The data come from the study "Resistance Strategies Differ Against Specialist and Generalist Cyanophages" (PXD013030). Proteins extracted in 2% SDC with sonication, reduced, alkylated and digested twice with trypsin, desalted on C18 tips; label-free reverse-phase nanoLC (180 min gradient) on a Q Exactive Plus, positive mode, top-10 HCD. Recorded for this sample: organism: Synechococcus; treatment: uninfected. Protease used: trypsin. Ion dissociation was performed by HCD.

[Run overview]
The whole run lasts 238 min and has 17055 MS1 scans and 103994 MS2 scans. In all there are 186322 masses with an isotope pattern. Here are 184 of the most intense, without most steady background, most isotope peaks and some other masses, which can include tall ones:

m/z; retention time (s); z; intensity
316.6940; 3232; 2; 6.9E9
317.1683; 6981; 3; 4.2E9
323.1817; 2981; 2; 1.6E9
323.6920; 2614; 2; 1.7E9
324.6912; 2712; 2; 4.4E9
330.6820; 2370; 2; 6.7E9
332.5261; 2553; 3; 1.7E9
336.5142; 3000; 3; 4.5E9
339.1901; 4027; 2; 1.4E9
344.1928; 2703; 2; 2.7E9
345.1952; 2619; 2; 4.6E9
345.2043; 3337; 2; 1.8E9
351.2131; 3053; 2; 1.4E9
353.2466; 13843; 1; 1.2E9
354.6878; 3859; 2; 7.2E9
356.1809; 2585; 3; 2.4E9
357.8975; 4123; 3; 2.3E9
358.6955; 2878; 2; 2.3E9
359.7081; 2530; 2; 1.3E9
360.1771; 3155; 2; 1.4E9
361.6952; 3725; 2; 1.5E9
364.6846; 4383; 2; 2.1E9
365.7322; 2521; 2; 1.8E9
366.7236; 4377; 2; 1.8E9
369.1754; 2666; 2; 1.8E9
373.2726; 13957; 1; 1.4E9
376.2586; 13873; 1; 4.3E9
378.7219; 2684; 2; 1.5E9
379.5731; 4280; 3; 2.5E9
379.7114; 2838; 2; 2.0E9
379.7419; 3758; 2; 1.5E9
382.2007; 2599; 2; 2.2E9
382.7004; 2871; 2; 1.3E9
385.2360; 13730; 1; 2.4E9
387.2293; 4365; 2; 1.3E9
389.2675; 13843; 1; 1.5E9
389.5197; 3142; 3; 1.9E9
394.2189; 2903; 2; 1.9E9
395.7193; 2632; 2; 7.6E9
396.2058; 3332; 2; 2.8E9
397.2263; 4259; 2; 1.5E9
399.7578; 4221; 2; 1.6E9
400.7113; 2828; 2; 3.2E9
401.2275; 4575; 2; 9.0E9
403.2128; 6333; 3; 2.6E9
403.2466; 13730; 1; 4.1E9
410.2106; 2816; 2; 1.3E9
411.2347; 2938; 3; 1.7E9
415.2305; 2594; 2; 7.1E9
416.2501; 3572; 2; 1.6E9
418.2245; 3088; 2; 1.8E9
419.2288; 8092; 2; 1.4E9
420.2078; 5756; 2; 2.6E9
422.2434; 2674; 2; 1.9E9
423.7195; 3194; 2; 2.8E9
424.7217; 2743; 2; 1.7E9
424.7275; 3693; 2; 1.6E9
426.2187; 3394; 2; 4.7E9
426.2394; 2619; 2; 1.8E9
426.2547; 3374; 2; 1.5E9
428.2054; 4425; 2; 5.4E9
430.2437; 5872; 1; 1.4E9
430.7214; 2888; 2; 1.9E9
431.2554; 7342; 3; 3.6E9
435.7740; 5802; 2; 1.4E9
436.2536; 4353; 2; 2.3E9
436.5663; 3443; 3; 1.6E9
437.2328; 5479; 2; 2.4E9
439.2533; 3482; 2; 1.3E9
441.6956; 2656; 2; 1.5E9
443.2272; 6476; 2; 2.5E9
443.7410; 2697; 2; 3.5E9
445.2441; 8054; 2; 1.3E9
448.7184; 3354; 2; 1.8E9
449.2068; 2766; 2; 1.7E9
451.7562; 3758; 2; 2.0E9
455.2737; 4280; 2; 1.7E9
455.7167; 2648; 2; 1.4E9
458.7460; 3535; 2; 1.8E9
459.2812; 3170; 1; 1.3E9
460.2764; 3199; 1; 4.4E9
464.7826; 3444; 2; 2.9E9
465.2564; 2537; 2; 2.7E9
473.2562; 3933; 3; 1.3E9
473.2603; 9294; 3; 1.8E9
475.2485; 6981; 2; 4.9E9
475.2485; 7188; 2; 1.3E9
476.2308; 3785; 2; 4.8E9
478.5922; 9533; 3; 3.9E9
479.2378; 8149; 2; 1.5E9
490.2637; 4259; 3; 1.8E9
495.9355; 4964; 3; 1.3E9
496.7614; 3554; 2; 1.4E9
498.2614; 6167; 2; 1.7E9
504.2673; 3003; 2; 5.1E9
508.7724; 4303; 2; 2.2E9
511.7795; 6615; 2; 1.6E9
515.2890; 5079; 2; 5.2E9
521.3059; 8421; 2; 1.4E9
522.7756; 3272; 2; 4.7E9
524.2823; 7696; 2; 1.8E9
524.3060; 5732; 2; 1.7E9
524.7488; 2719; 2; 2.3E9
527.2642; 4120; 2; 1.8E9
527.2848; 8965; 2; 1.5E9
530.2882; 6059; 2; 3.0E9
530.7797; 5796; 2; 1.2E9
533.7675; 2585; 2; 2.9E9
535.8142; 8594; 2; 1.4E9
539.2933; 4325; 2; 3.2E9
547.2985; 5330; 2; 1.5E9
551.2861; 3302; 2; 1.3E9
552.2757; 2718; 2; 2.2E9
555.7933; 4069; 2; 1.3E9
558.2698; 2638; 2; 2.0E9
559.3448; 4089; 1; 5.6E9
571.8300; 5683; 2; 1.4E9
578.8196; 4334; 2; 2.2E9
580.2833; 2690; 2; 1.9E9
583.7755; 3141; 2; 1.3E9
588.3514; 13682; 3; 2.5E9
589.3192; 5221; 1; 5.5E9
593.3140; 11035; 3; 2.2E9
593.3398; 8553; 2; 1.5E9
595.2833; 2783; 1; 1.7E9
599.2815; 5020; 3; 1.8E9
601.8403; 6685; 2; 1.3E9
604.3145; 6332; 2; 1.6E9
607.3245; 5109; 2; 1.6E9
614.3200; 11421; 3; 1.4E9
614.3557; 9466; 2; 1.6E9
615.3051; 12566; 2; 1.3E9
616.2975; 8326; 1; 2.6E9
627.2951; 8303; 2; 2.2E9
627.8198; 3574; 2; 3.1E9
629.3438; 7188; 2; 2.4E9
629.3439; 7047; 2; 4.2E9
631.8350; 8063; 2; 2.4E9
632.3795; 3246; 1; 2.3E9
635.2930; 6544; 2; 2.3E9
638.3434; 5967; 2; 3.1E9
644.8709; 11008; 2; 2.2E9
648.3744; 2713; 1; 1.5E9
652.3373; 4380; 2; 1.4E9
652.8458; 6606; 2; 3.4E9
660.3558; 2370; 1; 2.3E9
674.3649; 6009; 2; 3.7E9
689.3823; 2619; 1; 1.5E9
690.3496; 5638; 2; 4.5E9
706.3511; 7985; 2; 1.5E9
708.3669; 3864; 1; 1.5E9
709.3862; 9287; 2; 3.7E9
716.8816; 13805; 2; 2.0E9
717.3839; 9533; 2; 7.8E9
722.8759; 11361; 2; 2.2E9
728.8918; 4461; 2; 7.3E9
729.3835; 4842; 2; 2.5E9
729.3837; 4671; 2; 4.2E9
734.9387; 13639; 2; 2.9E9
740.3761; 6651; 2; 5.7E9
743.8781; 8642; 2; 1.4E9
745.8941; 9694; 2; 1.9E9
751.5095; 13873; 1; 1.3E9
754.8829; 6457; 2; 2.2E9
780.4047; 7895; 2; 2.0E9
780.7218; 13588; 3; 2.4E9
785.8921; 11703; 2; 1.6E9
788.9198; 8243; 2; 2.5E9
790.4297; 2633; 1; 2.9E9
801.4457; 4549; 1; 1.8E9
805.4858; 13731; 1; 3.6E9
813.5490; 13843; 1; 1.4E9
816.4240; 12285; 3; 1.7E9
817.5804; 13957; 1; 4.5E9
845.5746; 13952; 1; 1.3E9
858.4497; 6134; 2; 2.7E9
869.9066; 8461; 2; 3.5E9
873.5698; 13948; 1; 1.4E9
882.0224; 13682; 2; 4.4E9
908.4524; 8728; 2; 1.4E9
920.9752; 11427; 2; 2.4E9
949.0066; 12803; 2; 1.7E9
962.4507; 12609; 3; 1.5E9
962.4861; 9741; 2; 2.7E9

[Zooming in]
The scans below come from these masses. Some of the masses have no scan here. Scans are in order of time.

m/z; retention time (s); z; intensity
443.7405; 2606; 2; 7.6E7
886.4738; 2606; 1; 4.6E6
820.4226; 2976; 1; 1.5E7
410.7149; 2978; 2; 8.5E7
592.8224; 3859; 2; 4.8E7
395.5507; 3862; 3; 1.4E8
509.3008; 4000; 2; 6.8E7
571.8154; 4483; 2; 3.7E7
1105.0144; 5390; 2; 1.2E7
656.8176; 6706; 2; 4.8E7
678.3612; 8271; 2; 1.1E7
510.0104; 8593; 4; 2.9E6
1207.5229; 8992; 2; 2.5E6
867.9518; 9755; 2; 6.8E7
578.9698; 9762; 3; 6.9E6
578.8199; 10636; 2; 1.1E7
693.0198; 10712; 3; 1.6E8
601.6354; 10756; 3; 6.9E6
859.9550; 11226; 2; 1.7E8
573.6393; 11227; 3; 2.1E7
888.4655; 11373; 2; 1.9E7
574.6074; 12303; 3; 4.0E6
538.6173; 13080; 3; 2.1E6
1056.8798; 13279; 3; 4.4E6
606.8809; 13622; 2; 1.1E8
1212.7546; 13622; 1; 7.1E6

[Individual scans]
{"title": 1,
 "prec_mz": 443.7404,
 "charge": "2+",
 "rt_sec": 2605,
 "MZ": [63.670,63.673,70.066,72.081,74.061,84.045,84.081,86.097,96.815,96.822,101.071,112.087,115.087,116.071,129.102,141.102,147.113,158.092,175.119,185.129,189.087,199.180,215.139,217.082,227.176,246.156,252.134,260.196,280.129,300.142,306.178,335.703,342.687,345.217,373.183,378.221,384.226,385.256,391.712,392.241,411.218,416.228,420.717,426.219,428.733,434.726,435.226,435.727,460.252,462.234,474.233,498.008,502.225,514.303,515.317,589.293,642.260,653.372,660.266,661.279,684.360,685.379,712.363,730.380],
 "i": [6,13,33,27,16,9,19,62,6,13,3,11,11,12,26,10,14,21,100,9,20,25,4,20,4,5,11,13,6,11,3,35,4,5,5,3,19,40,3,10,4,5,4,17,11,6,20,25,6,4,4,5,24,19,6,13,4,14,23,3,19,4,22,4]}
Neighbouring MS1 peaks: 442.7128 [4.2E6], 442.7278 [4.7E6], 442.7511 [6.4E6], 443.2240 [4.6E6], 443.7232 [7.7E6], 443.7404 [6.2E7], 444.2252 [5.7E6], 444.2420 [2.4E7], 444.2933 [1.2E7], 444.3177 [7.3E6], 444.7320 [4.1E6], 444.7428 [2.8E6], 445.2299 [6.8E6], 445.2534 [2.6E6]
Match: SEREPLR
Chance of being right: 95%
Not ruled out: none in contention
Peak identities: 70.066 is immonium P; 84.045 is immonium E-18; 86.097 is immonium L/I; 112.087 is immonium R-17; 158.092 is y1-17; 175.119 is y1; 189.087 is a2; 217.082 is b2; 300.142 is b5(2+); 335.703 is y5(2+); 373.183 is b3; 385.256 is y3; 391.712 is y6-17(2+); 435.226 is parent-17(2+); 474.233 is a4; 502.225 is b4; 514.303 is y4; 653.372 is y5-17; 712.363 is b6

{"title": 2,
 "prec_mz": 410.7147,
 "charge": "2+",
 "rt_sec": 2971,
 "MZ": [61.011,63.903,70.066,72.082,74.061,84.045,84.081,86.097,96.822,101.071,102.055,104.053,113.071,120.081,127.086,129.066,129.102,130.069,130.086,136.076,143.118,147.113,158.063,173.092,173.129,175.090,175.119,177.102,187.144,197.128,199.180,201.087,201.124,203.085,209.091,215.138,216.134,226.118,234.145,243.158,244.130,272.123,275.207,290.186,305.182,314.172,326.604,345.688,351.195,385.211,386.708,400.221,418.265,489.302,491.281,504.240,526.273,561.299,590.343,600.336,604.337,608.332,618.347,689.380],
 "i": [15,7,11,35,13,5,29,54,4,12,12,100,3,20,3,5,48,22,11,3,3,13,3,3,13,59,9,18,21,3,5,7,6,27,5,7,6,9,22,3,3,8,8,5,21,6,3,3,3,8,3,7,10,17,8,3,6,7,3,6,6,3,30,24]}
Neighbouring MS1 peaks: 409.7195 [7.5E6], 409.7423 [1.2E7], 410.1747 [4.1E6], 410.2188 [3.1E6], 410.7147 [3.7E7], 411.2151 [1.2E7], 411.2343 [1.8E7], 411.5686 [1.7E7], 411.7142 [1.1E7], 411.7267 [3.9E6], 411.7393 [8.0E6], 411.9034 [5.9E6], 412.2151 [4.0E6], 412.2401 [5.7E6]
Match: MAEALASK
Chance of being right: 99%
Not ruled out: none in contention
Peak identities: 84.045 is immonium E-18; 84.081 is immonium K-17; 86.097 is immonium L/I; 102.055 is immonium E; 104.053 is immonium M; 129.102 is y1-18; 130.086 is y1-17; 147.113 is y1; 173.092 is int AE-28; 175.090 is a2; 201.087 is int AE; 201.124 is y4-17(2+); 203.085 is b2; 216.134 is y2-18; 234.145 is y2; 272.123 is int AEA; 305.182 is y3; 314.172 is int EAL; 385.211 is int AEAL; 418.265 is y4; 489.302 is y5; 600.336 is y6-18; 618.347 is y6; 689.380 is y7

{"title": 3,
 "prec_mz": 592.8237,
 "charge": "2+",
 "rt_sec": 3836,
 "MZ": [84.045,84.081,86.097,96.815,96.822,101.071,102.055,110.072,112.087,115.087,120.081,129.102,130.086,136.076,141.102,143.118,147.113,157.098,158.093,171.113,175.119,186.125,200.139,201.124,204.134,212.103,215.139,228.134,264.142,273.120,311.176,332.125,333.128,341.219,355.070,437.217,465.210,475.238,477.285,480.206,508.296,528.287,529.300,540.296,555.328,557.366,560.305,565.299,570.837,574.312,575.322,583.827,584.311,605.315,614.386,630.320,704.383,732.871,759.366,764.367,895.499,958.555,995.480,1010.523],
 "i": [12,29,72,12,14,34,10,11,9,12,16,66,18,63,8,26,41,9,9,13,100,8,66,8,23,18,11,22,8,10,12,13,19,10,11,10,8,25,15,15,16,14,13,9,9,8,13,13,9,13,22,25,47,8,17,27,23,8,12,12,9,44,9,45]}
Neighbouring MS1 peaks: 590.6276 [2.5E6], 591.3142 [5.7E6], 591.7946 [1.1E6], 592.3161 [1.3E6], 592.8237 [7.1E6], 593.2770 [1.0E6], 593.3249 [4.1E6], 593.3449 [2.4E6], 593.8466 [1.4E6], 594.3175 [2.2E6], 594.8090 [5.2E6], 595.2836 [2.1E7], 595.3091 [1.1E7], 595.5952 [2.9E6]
Match: VGLREPSGVDR
Chance of being right: 98%
Not ruled out: none in contention
Peak identities: 84.045 is immonium E-18; 86.097 is immonium L/I; 102.055 is immonium E; 112.087 is immonium R-17; 129.102 is a2; 157.098 is b2; 158.093 is y1-17; 175.119 is y1; 273.120 is y2-17; 555.328 is b5; 583.827 is parent-18(2+); 584.311 is parent-17(2+); 630.320 is y6; 759.366 is y7; 895.499 is b9; 1010.523 is b10

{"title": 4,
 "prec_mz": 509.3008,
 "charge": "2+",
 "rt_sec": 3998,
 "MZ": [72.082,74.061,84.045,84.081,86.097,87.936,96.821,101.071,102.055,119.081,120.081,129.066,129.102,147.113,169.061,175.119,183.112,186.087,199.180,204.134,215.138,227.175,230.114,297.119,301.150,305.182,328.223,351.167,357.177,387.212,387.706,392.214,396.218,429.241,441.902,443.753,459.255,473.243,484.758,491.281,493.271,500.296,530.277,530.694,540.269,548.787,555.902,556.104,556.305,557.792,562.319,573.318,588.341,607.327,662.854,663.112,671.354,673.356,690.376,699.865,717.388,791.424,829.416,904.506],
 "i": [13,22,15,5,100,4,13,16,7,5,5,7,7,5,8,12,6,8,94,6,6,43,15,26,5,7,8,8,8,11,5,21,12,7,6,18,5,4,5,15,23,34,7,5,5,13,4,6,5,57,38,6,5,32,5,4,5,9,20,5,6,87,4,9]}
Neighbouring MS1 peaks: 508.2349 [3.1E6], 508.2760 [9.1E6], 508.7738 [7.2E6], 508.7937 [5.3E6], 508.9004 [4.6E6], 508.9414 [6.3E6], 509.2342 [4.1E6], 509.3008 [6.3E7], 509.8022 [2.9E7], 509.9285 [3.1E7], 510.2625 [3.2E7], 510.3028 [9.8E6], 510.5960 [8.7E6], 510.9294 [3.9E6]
Match: LLTQAVSTGK
Chance of being right: 99%
Not ruled out: none in contention
Peak identities: 72.082 is immonium V; 74.061 is immonium T; 84.045 is immonium Q-17; 84.081 is immonium K-17; 86.097 is immonium L/I; 101.071 is immonium Q; 129.102 is y1-18; 147.113 is y1; 199.180 is a2; 204.134 is y2; 215.138 is int LT; 227.175 is b2; 230.114 is int TQ; 301.150 is int TQA; 305.182 is y3; 328.223 is b3; 387.212 is y8-18(2+); 387.706 is y8-17(2+); 392.214 is y4; 396.218 is y8(2+); 443.753 is y9-18(2+); 491.281 is y5; 500.296 is parent-18(2+); 562.319 is y6; 673.356 is y7-17; 690.376 is y7; 791.424 is y8; 904.506 is y9

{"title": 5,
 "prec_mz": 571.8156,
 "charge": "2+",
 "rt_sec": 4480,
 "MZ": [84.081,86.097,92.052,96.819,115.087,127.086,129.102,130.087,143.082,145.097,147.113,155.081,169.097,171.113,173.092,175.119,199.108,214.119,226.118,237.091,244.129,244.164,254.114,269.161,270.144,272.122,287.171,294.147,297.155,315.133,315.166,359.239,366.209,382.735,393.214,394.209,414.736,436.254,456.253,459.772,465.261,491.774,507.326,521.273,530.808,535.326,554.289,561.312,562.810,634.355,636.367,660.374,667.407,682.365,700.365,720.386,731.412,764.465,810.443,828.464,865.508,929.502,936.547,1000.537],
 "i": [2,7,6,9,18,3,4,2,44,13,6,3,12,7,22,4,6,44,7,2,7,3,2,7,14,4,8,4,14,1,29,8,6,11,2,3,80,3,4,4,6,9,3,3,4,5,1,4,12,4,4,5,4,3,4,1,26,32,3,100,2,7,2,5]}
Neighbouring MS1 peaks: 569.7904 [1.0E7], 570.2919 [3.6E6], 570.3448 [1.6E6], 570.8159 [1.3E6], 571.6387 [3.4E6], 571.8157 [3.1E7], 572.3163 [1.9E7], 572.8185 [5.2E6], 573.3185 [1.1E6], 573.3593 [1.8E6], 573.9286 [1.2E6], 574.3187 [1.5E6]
Match: AAATPPLQVM(+15.99)K
Chance of being right: 99%
Not ruled out: none in contention
Peak identities: 84.081 is immonium K-17; 86.097 is immonium L/I; 115.087 is a2; 129.102 is y1-18; 130.087 is y1-17; 143.082 is b2; 145.097 is int AT-28; 147.113 is y1; 155.081 is int AT-18; 171.113 is int TP-28; 173.092 is int AT; 199.108 is int TP; 214.119 is b3; 226.118 is int AAT-18; 244.129 is int AAT; 270.144 is int ATP; 287.171 is a4; 294.147 is y2; 297.155 is b4-18; 315.166 is b4; 366.209 is y6(2+); 382.735 is y7-64(2+); 393.214 is y3; 394.209 is b5-18; 414.736 is y7(2+); 436.254 is int PPLQ; 456.253 is y8-18(2+); 465.261 is y8(2+); 491.774 is y9-18(2+); 521.273 is y4; 535.326 is int PPLQV; 562.810 is parent-18(2+); 634.355 is y5; 731.412 is y6; 764.465 is y7-64; 828.464 is y7; 865.508 is y8-64; 936.547 is y9-64

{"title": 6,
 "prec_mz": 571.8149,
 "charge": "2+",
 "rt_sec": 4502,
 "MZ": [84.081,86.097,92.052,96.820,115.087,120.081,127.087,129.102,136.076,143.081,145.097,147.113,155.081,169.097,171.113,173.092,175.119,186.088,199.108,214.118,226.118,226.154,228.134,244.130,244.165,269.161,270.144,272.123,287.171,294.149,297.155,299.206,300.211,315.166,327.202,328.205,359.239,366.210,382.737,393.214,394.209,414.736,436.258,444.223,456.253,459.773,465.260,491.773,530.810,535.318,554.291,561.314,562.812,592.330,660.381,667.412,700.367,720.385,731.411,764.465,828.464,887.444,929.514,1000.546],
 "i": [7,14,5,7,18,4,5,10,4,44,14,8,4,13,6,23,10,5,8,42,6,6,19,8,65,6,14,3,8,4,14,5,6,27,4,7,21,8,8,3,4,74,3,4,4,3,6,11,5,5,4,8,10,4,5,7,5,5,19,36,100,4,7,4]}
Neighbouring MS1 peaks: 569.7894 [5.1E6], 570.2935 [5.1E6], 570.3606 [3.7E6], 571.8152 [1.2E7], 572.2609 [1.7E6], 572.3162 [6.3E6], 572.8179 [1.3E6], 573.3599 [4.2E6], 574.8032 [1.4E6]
The same precursor as scan 5 and at about the same time. The peaks in common include that scan's y1, y2, y3, y6, y6(2+), y7, y7(2+) and y8(2+).
Match: AAATPPLQVM(+15.99)K
Chance of being right: 99%
Not ruled out: none in contention
Peak identities: 84.081 is immonium K-17; 86.097 is immonium L/I; 115.087 is a2; 129.102 is y1-18; 143.081 is b2; 145.097 is int AT-28; 147.113 is y1; 155.081 is int AT-18; 171.113 is int TP-28; 173.092 is int AT; 199.108 is int TP; 214.118 is b3; 226.118 is int AAT-18; 228.134 is int QV; 244.130 is int AAT; 270.144 is int ATP; 287.171 is a4; 294.149 is y2; 297.155 is b4-18; 315.166 is b4; 366.210 is y6(2+); 382.737 is y7-64(2+); 393.214 is y3; 394.209 is b5-18; 414.736 is y7(2+); 436.258 is int PPLQ; 456.253 is y8-18(2+); 465.260 is y8(2+); 491.773 is y9-18(2+); 562.812 is parent-18(2+); 667.412 is y6-64; 731.411 is y6; 764.465 is y7-64; 828.464 is y7; 929.514 is y8; 1000.546 is y9

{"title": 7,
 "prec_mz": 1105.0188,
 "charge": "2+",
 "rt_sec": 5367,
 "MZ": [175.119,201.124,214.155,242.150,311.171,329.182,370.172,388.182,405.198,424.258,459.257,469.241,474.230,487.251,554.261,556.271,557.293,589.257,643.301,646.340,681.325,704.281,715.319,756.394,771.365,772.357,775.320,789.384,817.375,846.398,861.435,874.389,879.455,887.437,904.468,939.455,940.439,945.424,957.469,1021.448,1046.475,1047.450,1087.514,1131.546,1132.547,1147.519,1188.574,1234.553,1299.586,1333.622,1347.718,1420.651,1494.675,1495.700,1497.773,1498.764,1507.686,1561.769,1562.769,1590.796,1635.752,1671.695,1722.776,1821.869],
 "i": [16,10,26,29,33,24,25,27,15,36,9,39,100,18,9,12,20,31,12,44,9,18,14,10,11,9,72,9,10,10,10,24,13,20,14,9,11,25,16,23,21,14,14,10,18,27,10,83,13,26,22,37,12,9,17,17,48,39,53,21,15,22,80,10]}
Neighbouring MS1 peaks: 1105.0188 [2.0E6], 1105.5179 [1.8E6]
Match: ATNTVSQSSVSTTAVADDPSDR
Chance of being right: 99%
Not ruled out: none in contention
Peak identities: 175.119 is y1; 201.124 is int TV; 242.150 is int AVA; 370.172 is b4-18; 388.182 is b4; 459.257 is a5; 469.241 is b5-18; 474.230 is y4; 487.251 is b5; 556.271 is b6-18; 589.257 is y5; 704.281 is y6; 771.365 is b8-18; 775.320 is y7; 874.389 is y8; 945.424 is y9; 957.469 is b10-18; 1046.475 is y10; 1147.519 is y11; 1234.553 is y12; 1333.622 is y13; 1420.651 is y14; 1507.686 is y15; 1635.752 is y16; 1722.776 is y17

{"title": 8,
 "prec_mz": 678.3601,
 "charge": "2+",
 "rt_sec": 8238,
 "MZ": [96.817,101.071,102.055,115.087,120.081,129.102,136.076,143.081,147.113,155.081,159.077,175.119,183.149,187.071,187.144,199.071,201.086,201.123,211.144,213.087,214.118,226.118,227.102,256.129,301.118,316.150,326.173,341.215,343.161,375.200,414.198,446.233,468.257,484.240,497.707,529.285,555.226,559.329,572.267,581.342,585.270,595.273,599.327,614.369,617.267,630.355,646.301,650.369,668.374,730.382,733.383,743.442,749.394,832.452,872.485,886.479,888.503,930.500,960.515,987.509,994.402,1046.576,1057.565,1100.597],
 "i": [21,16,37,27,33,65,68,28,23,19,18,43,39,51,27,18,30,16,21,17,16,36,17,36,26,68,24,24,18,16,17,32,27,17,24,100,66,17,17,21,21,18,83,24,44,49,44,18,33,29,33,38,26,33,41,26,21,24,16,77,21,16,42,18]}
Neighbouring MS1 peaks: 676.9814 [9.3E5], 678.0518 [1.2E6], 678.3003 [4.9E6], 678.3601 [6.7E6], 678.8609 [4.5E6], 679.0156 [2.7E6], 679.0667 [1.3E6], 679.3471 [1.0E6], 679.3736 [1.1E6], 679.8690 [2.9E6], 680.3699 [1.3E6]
Match: TGPLDELAINGQK
Chance of being right: 99%
Not ruled out: none in contention
Peak identities: 101.071 is immonium Q; 102.055 is immonium E; 129.102 is y1-18; 147.113 is y1; 159.077 is b2; 256.129 is b3; 326.173 is int PLD; 446.233 is y4; 484.240 is b5; 595.273 is b6-18; 599.327 is y11(2+); 630.355 is y6; 743.442 is y7; 872.485 is y8; 987.509 is y9; 1100.597 is y10

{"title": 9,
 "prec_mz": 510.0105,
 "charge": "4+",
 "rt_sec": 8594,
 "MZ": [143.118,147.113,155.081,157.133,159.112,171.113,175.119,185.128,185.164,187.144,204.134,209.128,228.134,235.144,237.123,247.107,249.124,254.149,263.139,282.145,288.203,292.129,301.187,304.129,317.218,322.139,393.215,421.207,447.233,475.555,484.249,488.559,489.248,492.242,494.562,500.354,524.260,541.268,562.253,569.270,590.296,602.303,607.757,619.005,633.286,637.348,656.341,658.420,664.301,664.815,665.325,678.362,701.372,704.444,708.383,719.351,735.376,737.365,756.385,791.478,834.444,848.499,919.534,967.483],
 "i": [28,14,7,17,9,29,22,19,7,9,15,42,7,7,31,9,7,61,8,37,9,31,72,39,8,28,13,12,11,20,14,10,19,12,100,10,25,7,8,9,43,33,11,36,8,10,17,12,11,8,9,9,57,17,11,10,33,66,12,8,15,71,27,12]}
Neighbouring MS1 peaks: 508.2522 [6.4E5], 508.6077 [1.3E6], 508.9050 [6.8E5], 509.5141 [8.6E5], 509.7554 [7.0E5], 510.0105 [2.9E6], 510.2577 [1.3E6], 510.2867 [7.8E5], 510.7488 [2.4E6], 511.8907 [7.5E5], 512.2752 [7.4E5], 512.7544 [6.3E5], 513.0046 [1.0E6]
Match: HAPAFLAFTNPTTN(+0.98)SYKR
Chance of being right: 60%
Not ruled out: none in contention
Peak identities: 175.119 is y1; 484.249 is y8(2+); 524.260 is b5; 541.268 is y9(2+); 637.348 is b6; 665.325 is y11(2+); 708.383 is b7; 967.483 is y8

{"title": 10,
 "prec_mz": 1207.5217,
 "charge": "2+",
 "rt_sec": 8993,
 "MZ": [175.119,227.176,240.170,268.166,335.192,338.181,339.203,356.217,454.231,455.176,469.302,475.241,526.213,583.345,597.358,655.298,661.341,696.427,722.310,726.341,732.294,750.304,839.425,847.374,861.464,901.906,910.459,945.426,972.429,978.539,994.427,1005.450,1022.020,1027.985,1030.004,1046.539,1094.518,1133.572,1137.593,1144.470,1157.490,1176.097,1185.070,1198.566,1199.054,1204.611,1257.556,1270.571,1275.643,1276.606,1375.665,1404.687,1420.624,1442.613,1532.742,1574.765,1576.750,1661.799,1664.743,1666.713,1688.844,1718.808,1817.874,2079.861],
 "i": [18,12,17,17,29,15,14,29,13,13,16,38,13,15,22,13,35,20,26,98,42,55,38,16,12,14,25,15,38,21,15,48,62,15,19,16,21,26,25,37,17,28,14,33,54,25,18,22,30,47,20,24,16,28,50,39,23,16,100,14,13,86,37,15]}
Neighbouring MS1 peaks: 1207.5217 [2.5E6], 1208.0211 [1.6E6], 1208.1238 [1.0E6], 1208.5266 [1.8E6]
Match: (-17.03)-QDEVASHPFYIGDSGYNTDSTK
Chance of being right: 90%
Not ruled out: none in contention
Peak identities: 335.192 is y3; 455.176 is b4; 526.213 is b5; 655.298 is b12-18(2+); 722.310 is a7; 732.294 is b7-18; 750.304 is b7; 972.429 is y9; 994.427 is b9; 1144.470 is y11; 1157.490 is b10; 1257.556 is y12; 1270.571 is b11; 1420.624 is y13; 1442.613 is b13; 1664.743 is y15; 2079.861 is b19

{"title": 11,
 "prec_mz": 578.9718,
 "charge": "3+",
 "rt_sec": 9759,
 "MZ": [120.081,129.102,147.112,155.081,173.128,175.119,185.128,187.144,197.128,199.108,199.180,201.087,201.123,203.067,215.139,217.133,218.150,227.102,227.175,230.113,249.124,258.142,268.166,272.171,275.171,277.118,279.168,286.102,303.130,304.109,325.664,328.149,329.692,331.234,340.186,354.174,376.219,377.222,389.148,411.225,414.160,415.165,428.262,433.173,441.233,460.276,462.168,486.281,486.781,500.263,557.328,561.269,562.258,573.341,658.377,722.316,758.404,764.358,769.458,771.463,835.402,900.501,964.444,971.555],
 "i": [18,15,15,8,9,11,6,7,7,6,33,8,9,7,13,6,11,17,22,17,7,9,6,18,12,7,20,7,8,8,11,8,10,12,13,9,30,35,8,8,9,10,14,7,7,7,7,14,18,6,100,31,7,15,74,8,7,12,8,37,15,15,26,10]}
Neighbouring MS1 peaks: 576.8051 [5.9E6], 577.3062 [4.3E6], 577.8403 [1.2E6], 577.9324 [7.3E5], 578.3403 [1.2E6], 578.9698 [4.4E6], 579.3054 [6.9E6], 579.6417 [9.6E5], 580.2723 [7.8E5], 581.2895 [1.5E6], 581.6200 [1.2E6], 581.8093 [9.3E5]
Match: ILFEM(+15.99)GGAEITPEIAK
Chance of being right: 99%
Not ruled out: none in contention
Peak identities: 120.081 is immonium F; 129.102 is y1-18; 147.112 is y1; 185.128 is int IA; 187.144 is int IT-28; 197.128 is int IT-18; 199.108 is int TP; 199.180 is a2; 201.087 is int AE; 201.123 is y2-17; 215.139 is int IT; 218.150 is y2; 227.102 is int PE; 227.175 is b2; 249.124 is int FE-28; 277.118 is int FE; 279.168 is y5(2+); 328.149 is int TPE; 329.692 is y6(2+); 331.234 is y3; 340.186 is int PEI; 411.225 is int PEIA; 441.233 is int EITP; 460.276 is y4; 557.328 is y5; 658.377 is y6; 764.358 is b7; 771.463 is y7; 835.402 is b8; 900.501 is y8; 964.444 is b9

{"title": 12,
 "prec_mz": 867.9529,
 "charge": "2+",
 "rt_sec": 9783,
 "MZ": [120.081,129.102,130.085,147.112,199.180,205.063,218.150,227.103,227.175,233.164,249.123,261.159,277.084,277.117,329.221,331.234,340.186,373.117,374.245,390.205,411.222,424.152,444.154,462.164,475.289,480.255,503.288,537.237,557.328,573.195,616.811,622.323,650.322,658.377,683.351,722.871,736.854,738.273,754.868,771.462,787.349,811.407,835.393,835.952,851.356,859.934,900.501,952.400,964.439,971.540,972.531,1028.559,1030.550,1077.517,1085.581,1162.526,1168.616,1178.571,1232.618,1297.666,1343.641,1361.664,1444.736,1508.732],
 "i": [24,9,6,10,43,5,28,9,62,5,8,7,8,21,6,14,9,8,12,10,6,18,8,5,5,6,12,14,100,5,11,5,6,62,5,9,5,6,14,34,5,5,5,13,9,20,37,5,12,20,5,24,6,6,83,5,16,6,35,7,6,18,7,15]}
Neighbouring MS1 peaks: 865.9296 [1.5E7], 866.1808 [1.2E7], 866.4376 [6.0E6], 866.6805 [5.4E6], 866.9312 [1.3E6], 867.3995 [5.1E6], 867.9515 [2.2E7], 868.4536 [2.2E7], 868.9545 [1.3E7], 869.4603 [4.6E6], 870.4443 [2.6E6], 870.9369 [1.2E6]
The same neutral mass as scan 11, at another charge and at about the same time. The peaks in common include that scan's b9, y1, y2, y3, y5, y6, y7 and y8.
Match: ILFEM(+15.99)GGAEITPEIAK
Chance of being right: 99%
Not ruled out: none in contention
Peak identities: 120.081 is immonium F; 129.102 is y1-18; 130.085 is y1-17; 147.112 is y1; 199.180 is a2; 205.063 is int M(+15.99)G; 218.150 is y2; 227.103 is int PE; 227.175 is b2; 233.164 is int LF-28; 249.123 is int FE-28; 261.159 is int LF; 277.084 is int EM(+15.99); 277.117 is int FE; 331.234 is y3; 340.186 is int PEI; 374.245 is b3; 411.222 is int PEIA; 424.152 is int FEM(+15.99); 475.289 is a4; 503.288 is b4; 537.237 is int LFEM(+15.99); 557.328 is y5; 616.811 is y12(2+); 622.323 is a5; 650.322 is b5; 658.377 is y6; 722.871 is y14-64(2+); 754.868 is y14(2+); 771.462 is y7; 811.407 is y15(2+); 835.393 is b8; 835.952 is parent-64(2+); 900.501 is y8; 964.439 is b9; 971.540 is y9; 1028.559 is y10; 1077.517 is b10; 1085.581 is y11; 1168.616 is y12-64; 1178.571 is b11; 1232.618 is y12; 1297.666 is y13-64; 1343.641 is y13-18; 1361.664 is y13; 1444.736 is y14-64; 1508.732 is y14

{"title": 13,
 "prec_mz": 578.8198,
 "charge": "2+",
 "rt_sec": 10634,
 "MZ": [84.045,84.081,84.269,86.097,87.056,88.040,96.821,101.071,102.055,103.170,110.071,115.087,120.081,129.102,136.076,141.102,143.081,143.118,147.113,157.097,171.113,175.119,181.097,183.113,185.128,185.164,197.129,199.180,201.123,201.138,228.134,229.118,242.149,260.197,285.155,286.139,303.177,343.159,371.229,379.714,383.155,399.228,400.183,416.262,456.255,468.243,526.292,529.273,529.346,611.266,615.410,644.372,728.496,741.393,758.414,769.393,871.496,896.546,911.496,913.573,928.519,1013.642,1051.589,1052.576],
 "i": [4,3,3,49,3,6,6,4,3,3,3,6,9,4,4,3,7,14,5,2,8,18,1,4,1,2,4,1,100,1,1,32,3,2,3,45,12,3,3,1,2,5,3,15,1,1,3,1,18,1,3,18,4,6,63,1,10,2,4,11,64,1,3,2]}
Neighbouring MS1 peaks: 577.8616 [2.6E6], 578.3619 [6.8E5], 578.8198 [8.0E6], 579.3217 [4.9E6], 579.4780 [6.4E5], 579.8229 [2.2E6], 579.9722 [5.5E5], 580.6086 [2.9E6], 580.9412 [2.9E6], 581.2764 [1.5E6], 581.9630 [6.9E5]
Match: DLGLNDLLQR
Chance of being right: 99%
Not ruled out: none in contention
Peak identities: 84.045 is immonium Q-17; 86.097 is immonium L/I; 87.056 is immonium N; 88.040 is a1; 101.071 is immonium Q; 143.118 is int LG-28; 171.113 is int LG; 175.119 is y1; 201.123 is a2; 228.134 is int LN; 229.118 is b2; 242.149 is int LQ; 285.155 is int GLN; 286.139 is b3; 303.177 is y2; 343.159 is int LND; 371.229 is a4; 379.714 is y6(2+); 399.228 is b4; 400.183 is int GLND; 416.262 is y3; 456.255 is y8-17(2+); 529.346 is y4; 611.266 is b6-17; 644.372 is y5; 741.393 is y6-17; 758.414 is y6; 871.496 is y7; 911.496 is y8-17; 928.519 is y8

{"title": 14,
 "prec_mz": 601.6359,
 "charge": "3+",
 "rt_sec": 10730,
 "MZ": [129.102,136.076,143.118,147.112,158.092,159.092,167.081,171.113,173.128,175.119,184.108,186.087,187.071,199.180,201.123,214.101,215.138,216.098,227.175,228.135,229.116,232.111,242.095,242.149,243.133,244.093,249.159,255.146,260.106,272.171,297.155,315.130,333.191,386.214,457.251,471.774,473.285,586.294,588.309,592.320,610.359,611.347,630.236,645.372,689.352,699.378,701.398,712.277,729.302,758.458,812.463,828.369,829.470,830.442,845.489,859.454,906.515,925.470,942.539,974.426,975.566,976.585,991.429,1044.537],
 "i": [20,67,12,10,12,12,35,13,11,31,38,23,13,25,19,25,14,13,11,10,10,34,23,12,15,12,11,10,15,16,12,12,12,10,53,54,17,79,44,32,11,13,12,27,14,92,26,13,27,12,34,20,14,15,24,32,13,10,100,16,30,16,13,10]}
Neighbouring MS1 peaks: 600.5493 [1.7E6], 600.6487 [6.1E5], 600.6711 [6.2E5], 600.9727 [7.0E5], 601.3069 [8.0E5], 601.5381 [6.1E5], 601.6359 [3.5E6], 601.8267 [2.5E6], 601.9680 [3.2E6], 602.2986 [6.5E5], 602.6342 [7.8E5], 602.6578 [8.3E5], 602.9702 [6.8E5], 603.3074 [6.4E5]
Match: NAEGEEVVYIIEANPR
Chance of being right: 99%
Not ruled out: none in contention
Peak identities: 136.076 is immonium Y; 158.092 is a2; 175.119 is y1; 186.087 is b2; 255.146 is y2-17; 272.171 is y2; 315.130 is b3; 386.214 is y3; 457.251 is y4; 586.294 is y5; 630.236 is b6; 699.378 is y6; 712.277 is b7-17; 729.302 is b7; 812.463 is y7; 828.369 is b8; 991.429 is b9

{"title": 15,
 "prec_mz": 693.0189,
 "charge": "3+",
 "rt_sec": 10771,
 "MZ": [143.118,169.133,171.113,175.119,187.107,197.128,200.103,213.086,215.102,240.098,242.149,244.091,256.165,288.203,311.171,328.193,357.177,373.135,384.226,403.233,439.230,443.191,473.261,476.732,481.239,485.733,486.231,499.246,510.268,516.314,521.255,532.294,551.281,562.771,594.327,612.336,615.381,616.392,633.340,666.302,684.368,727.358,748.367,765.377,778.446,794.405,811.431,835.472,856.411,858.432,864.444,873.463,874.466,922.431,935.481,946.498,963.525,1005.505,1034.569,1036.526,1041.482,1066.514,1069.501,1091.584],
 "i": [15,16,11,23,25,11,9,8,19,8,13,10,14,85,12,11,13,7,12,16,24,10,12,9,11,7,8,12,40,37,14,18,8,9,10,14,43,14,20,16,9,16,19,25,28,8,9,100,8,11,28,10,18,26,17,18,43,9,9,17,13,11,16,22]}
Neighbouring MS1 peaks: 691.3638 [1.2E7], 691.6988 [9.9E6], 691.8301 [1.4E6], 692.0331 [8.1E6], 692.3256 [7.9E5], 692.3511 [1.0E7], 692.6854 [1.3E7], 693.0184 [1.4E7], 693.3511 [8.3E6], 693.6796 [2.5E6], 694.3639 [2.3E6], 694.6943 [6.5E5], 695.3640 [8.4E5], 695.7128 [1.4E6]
Match: AAIQDLDEQGAQGYVLDLR isolated at M+2
Chance of being right: 99%
Not ruled out: none in contention
Peak identities: 175.119 is y1; 200.103 is int AQ; 242.149 is int IQ; 244.091 is int QD; 256.165 is b3; 288.203 is y2; 357.177 is int IQD; 373.135 is int DEQ; 384.226 is b4; 403.233 is y3; 473.261 is y8-18(2+); 481.239 is b5-18; 499.246 is b5; 516.314 is y4; 594.327 is b6-18; 612.336 is b6; 615.381 is y5; 727.358 is b7; 778.446 is y6; 835.472 is y7; 856.411 is b8; 946.498 is y8-17; 963.525 is y8; 1034.569 is y9; 1041.482 is b10; 1091.584 is y10

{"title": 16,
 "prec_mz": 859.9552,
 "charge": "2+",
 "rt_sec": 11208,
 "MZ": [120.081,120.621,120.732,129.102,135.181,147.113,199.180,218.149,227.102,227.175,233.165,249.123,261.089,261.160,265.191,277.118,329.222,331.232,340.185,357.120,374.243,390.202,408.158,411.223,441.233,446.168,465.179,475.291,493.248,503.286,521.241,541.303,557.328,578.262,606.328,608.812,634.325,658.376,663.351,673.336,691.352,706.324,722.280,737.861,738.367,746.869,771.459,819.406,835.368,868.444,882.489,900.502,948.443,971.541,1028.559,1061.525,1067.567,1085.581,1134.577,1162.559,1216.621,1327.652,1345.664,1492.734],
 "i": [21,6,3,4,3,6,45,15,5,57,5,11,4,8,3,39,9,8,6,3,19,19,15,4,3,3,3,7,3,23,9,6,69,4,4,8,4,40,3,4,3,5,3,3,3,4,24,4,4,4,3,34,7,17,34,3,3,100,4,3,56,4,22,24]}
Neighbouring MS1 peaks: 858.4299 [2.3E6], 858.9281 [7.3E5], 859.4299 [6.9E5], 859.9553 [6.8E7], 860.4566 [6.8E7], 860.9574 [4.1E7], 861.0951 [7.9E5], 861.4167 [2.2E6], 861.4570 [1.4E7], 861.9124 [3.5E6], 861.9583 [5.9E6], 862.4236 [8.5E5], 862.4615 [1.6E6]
Against scan 12, the neutral mass is about 16.00 Da lighter. Shared peaks include scan 12's y3, y5, y6, y7, y8, y9, y10 and y11. Shifted by that mass: scan 12's b5 to 634.325, b8 to 819.406, b9 to 948.443, b10 to 1061.525, y12 to 1216.621.
Match: ILFEMGGAEITPEIAK
Chance of being right: 99%
Not ruled out: none in contention
Peak identities: 120.081 is immonium F; 129.102 is y1-18; 147.113 is y1; 199.180 is a2; 218.149 is y2; 227.102 is int PE; 227.175 is b2; 233.165 is int LF-28; 249.123 is int FE-28; 261.089 is int EM; 261.160 is int LF; 277.118 is int FE; 331.232 is y3; 340.185 is int PEI; 374.243 is b3; 390.202 is int LFE; 408.158 is int FEM; 411.223 is int PEIA; 441.233 is int EITP; 465.179 is int FEMG; 475.291 is a4; 503.286 is b4; 521.241 is int LFEM; 557.328 is y5; 606.328 is a5; 608.812 is y12(2+); 634.325 is b5; 658.376 is y6; 663.351 is a6; 673.336 is y13(2+); 691.352 is b6; 737.861 is y14-18(2+); 738.367 is y14-18(2+)+i; 746.869 is y14(2+); 771.459 is y7; 819.406 is b8; 882.489 is y8-18; 900.502 is y8; 948.443 is b9; 971.541 is y9; 1028.559 is y10; 1061.525 is b10; 1067.567 is y11-18; 1085.581 is y11; 1216.621 is y12; 1327.652 is y13-18; 1345.664 is y13; 1492.734 is y14

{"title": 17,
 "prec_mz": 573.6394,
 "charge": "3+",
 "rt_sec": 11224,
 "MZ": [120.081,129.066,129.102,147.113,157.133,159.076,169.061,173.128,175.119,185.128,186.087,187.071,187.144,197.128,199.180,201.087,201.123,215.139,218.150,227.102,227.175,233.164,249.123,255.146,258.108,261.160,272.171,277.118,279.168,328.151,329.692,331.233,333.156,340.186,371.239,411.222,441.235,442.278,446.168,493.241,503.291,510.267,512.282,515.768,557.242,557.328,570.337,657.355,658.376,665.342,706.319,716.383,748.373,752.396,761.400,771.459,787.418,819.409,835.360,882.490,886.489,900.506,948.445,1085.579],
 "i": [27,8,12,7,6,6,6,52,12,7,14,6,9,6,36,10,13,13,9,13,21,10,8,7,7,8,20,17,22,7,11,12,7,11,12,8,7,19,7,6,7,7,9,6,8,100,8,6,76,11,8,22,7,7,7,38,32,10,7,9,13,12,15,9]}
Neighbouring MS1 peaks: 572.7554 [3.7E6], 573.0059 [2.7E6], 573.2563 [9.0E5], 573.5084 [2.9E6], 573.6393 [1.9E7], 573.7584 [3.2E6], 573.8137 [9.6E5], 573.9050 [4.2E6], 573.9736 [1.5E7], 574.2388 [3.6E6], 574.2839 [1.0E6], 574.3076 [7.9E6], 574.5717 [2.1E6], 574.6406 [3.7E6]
The same neutral mass as scan 16, at another charge and at about the same time. Shared peaks include scan 16's y1, y2, y3, y5, y6, y7, y8 and y11.
Match: ILFEMGGAEITPEIAK
Chance of being right: 99%
Not ruled out: none in contention
Peak identities: 120.081 is immonium F; 129.066 is int GA; 129.102 is y1-18; 147.113 is y1; 157.133 is int IA-28; 185.128 is int IA; 186.087 is int GGA; 187.144 is int IT-28; 197.128 is int IT-18; 199.180 is a2; 201.087 is int AE; 201.123 is y2-17; 215.139 is int IT; 218.150 is y2; 227.102 is int PE; 227.175 is b2; 233.164 is int LF-28; 249.123 is int FE-28; 258.108 is int GAE; 261.160 is int LF; 277.118 is int FE; 279.168 is y5(2+); 328.151 is int TPE; 329.692 is y6(2+); 331.233 is y3; 340.186 is int PEI; 411.222 is int PEIA; 441.235 is int EITP; 503.291 is b4; 557.328 is y5; 658.376 is y6; 748.373 is b7; 771.459 is y7; 819.409 is b8; 882.490 is y8-18; 900.506 is y8; 948.445 is b9; 1085.579 is y11

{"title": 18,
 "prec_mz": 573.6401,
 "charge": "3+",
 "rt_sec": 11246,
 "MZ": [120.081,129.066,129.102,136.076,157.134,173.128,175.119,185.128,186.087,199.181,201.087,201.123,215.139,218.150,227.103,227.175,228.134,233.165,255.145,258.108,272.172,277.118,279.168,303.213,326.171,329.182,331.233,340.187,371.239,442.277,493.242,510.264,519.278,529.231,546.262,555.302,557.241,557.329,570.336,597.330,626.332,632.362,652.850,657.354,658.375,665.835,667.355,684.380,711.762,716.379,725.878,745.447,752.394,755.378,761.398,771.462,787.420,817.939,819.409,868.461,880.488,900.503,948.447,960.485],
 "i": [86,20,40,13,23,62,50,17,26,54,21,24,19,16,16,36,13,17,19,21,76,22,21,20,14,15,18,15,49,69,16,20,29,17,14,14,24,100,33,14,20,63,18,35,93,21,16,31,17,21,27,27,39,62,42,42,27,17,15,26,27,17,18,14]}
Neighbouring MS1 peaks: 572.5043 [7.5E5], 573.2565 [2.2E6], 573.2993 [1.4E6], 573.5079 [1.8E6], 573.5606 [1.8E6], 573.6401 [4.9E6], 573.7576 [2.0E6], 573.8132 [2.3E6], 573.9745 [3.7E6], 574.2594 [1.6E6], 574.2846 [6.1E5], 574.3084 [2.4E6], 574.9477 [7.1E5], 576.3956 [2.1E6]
Same precursor as scan 17 and at about the same time. Shared peaks include scan 17's b9, y2, y3, y5, y5(2+), y6, y7 and y8.
Match: ILFEMGGAEITPEIAK
Chance of being right: 90%
Not ruled out: none in contention
Peak identities: 120.081 is immonium F; 129.102 is y1-18; 186.087 is int GGA; 199.181 is a2; 201.123 is y2-17; 218.150 is y2; 227.175 is b2; 258.108 is int GAE; 279.168 is y5(2+); 331.233 is y3; 340.187 is int PEI; 557.329 is y5; 658.375 is y6; 771.462 is y7; 819.409 is b8; 900.503 is y8; 948.447 is b9

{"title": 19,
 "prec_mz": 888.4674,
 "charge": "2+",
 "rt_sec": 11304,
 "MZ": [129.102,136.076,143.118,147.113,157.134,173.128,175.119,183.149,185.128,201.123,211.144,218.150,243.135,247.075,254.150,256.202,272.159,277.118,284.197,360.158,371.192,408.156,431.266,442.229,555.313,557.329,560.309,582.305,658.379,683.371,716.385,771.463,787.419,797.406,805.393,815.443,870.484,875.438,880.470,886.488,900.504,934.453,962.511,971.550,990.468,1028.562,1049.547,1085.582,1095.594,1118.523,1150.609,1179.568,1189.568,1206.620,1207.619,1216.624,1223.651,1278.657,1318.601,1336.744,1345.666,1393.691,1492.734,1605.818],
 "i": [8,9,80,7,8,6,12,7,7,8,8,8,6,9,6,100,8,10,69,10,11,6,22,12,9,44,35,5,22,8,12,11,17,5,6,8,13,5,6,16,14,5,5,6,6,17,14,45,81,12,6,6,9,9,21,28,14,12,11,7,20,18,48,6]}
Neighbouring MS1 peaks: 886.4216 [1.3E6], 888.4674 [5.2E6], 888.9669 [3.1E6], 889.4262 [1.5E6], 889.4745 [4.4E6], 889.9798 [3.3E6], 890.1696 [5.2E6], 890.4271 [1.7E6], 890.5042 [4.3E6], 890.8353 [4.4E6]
Against scan 18, the neutral mass is about 57.02 Da heavier. Recurring here: scan 18's y2, y5, y6, y7 and y8. Shifted by that mass: scan 18's b2 to 284.197.
Match: (+57.02)-ILFEMGGAEITPEIAK
Chance of being right: 80%
Not ruled out: none in contention
Peak identities: 129.102 is y1-18; 143.118 is a1; 147.113 is y1; 157.134 is int IA-28; 185.128 is int IA; 201.123 is y2-17; 218.150 is y2; 243.135 is int EI; 256.202 is a2; 277.118 is int FE; 284.197 is b2; 371.192 is int GAEI; 408.156 is int FEM; 431.266 is b3; 557.329 is y5; 560.309 is b4; 658.379 is y6; 771.463 is y7; 805.393 is b7; 900.504 is y8; 971.550 is y9; 1028.562 is y10; 1085.582 is y11; 1216.624 is y12; 1345.666 is y13; 1492.734 is y14; 1605.818 is y15

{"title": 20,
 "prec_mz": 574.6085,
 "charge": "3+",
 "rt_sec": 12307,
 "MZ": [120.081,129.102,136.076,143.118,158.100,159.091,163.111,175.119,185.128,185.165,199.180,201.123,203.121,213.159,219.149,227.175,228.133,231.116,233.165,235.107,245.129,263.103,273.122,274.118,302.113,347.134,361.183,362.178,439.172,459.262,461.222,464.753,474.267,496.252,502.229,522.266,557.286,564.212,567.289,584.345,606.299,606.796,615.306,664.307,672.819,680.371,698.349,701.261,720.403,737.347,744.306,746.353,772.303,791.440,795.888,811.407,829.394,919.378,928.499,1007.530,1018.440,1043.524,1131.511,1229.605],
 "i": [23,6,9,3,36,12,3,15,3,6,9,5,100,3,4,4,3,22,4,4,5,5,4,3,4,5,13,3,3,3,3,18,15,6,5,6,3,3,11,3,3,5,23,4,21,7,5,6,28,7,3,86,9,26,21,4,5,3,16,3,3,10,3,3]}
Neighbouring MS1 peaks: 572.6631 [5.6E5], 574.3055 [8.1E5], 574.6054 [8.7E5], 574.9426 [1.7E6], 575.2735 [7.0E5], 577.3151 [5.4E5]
Match: MVFDWDHAFVLGER
Chance of being right: 99%
Not ruled out: none in contention
Peak identities: 120.081 is immonium F; 159.091 is immonium W; 175.119 is y1; 185.165 is int VL-28; 203.121 is a2; 213.159 is int VL; 231.116 is b2; 235.107 is int FD-28; 263.103 is int FD; 274.118 is int DW-28; 302.113 is int DW; 361.183 is y3; 439.172 is int WDH; 464.753 is y8(2+); 474.267 is y4; 522.266 is y9(2+); 564.212 is int FDWD; 606.299 is y10-18(2+); 606.796 is y10-17(2+); 615.306 is y10(2+); 664.307 is y11-17(2+); 672.819 is y11(2+); 720.403 is y6; 737.347 is y12-18(2+); 746.353 is y12(2+); 791.440 is y7; 795.888 is y13(2+); 928.499 is y8; 1043.524 is y9; 1229.605 is y10

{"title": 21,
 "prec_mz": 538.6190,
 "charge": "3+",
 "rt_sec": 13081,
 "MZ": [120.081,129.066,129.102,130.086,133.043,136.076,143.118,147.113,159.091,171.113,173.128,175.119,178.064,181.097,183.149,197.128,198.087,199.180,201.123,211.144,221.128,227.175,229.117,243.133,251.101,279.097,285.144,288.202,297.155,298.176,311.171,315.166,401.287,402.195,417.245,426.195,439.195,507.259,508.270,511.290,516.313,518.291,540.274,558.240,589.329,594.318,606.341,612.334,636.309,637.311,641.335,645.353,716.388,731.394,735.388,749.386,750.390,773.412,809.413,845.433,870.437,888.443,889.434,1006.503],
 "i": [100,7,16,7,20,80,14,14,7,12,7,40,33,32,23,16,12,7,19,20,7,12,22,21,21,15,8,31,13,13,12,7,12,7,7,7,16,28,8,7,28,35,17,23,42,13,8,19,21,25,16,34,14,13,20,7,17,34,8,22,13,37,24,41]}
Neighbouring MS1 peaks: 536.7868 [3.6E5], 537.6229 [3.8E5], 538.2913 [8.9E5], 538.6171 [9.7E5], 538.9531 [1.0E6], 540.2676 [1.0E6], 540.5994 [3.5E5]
Match: NSISPLLDGAEDLLR isolated at M+1
Chance of being right: 90%
Not ruled out: none in contention
Peak identities: 175.119 is y1; 288.202 is y2; 297.155 is b3-18; 298.176 is int ISP; 315.166 is b3; 401.287 is y3; 402.195 is b4; 516.313 is y4; 594.318 is b6-18; 606.341 is y11(2+); 612.334 is b6; 641.335 is y12-17(2+); 645.353 is y5; 716.388 is y6; 773.412 is y7; 870.437 is y8-18; 888.443 is y8

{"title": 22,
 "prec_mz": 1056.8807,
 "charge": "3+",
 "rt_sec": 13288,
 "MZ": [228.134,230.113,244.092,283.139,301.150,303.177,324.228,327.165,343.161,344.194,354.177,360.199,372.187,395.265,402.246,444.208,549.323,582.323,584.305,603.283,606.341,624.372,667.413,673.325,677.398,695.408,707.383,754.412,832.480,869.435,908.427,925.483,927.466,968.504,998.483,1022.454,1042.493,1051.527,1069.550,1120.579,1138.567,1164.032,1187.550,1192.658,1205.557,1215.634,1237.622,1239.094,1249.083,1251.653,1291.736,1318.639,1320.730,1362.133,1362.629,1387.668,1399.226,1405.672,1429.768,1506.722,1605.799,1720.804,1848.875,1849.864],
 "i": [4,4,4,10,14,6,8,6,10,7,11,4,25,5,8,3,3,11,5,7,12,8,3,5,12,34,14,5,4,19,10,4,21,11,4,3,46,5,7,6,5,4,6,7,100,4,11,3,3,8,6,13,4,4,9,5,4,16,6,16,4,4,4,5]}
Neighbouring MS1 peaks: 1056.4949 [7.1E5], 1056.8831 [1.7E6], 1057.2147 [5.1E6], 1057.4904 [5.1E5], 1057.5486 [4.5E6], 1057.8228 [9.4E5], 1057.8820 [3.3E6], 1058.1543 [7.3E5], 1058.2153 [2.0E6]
Match: ASAAAPILPGATVTVQDVTSIYN(+0.98)GYTGFVQR
Chance of being right: 99%
Not ruled out: none in contention
Peak identities: 228.134 is int VQ; 230.113 is b3; 244.092 is int QD; 283.139 is b4-18; 301.150 is b4; 303.177 is y2; 324.228 is int PIL; 327.165 is int PGAT; 343.161 is int VQD; 344.194 is a5; 354.177 is b5-18; 372.187 is b5; 395.265 is int APIL; 402.246 is y3; 444.208 is int TVQD; 582.323 is b7; 603.283 is y10(2+); 606.341 is y5; 667.413 is a8; 677.398 is b8-18; 695.408 is b8; 707.383 is y6; 927.466 is y8; 1042.493 is y9; 1187.550 is y10-18; 1205.557 is y10; 1237.622 is y23(2+); 1318.639 is y11; 1387.668 is y12-18; 1399.226 is y26(2+); 1405.672 is y12; 1506.722 is y13; 1605.799 is y14; 1720.804 is y15; 1848.875 is y16; 1849.864 is y16+i

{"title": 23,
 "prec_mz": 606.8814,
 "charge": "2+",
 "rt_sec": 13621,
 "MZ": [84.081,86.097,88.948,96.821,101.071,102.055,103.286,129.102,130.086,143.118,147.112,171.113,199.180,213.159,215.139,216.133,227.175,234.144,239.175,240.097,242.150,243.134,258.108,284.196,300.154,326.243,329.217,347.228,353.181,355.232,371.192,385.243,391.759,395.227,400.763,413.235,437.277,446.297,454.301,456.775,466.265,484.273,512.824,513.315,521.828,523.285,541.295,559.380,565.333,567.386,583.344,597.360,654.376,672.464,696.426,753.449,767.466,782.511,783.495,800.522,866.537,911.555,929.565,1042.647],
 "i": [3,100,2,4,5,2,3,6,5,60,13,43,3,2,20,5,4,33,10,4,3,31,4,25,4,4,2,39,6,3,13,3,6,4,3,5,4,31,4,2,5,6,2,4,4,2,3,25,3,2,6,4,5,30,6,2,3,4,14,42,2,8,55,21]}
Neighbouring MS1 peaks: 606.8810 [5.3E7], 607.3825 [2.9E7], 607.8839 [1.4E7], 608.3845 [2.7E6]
Match: GLLEQLLVLSK
Chance of being right: 99%
Not ruled out: none in contention
Peak identities: 84.081 is immonium K-17; 86.097 is immonium L/I; 101.071 is immonium Q; 102.055 is immonium E; 129.102 is y1-18; 130.086 is y1-17; 143.118 is a2; 147.112 is y1; 171.113 is b2; 199.180 is int LL-28; 213.159 is int LV; 215.139 is int LE-28; 216.133 is y2-18; 227.175 is int LL; 234.144 is y2; 240.097 is int EQ-18; 242.150 is int QL; 243.134 is int LE; 258.108 is int EQ; 284.196 is b3; 326.243 is int LLV; 329.217 is y3-18; 347.228 is y3; 353.181 is int LEQ-18; 355.232 is int QLL; 371.192 is int LEQ; 385.243 is a4; 391.759 is y7-18(2+); 395.227 is b4-18; 400.763 is y7(2+); 413.235 is b4; 446.297 is y4; 454.301 is int QLLV; 456.775 is y8-17(2+); 484.273 is int LLEQ; 512.824 is y9-18(2+); 513.315 is y9-17(2+); 521.828 is y9(2+); 523.285 is b5-18; 541.295 is b5; 559.380 is y5; 654.376 is b6; 672.464 is y6; 767.466 is b7; 782.511 is y7-18; 783.495 is y7-17; 800.522 is y7; 866.537 is b8; 911.555 is y8-18; 929.565 is y8; 1042.647 is y9

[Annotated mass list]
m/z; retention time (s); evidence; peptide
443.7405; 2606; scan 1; SEREPLR
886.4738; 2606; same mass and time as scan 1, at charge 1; SEREPLR
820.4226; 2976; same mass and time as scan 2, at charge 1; MAEALASK
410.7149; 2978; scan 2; MAEALASK
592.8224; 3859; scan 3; VGLREPSGVDR
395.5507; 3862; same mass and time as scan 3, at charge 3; VGLREPSGVDR
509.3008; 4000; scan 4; LLTQAVSTGK
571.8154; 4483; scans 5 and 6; AAATPPLQVM(+15.99)K
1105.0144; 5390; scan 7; ATNTVSQSSVSTTAVADDPSDR
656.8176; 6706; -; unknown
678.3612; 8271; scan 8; TGPLDELAINGQK
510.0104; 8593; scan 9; HAPAFLAFTNPTTN(+0.98)SYKR (uncertain)
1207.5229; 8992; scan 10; (-17.03)-QDEVASHPFYIGDSGYNTDSTK
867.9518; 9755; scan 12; ILFEM(+15.99)GGAEITPEIAK
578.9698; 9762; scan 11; ILFEM(+15.99)GGAEITPEIAK
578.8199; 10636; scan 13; DLGLNDLLQR
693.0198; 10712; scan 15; AAIQDLDEQGAQGYVLDLR isolated at M+2
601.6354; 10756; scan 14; NAEGEEVVYIIEANPR
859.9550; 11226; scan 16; ILFEMGGAEITPEIAK
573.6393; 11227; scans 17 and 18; ILFEMGGAEITPEIAK
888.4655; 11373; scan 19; (+57.02)-ILFEMGGAEITPEIAK (uncertain)
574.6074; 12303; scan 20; MVFDWDHAFVLGER
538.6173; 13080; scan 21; NSISPLLDGAEDLLR isolated at M+1
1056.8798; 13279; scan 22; ASAAAPILPGATVTVQDVTSIYN(+0.98)GYTGFVQR
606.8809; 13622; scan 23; GLLEQLLVLSK
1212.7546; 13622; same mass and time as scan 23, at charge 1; GLLEQLLVLSK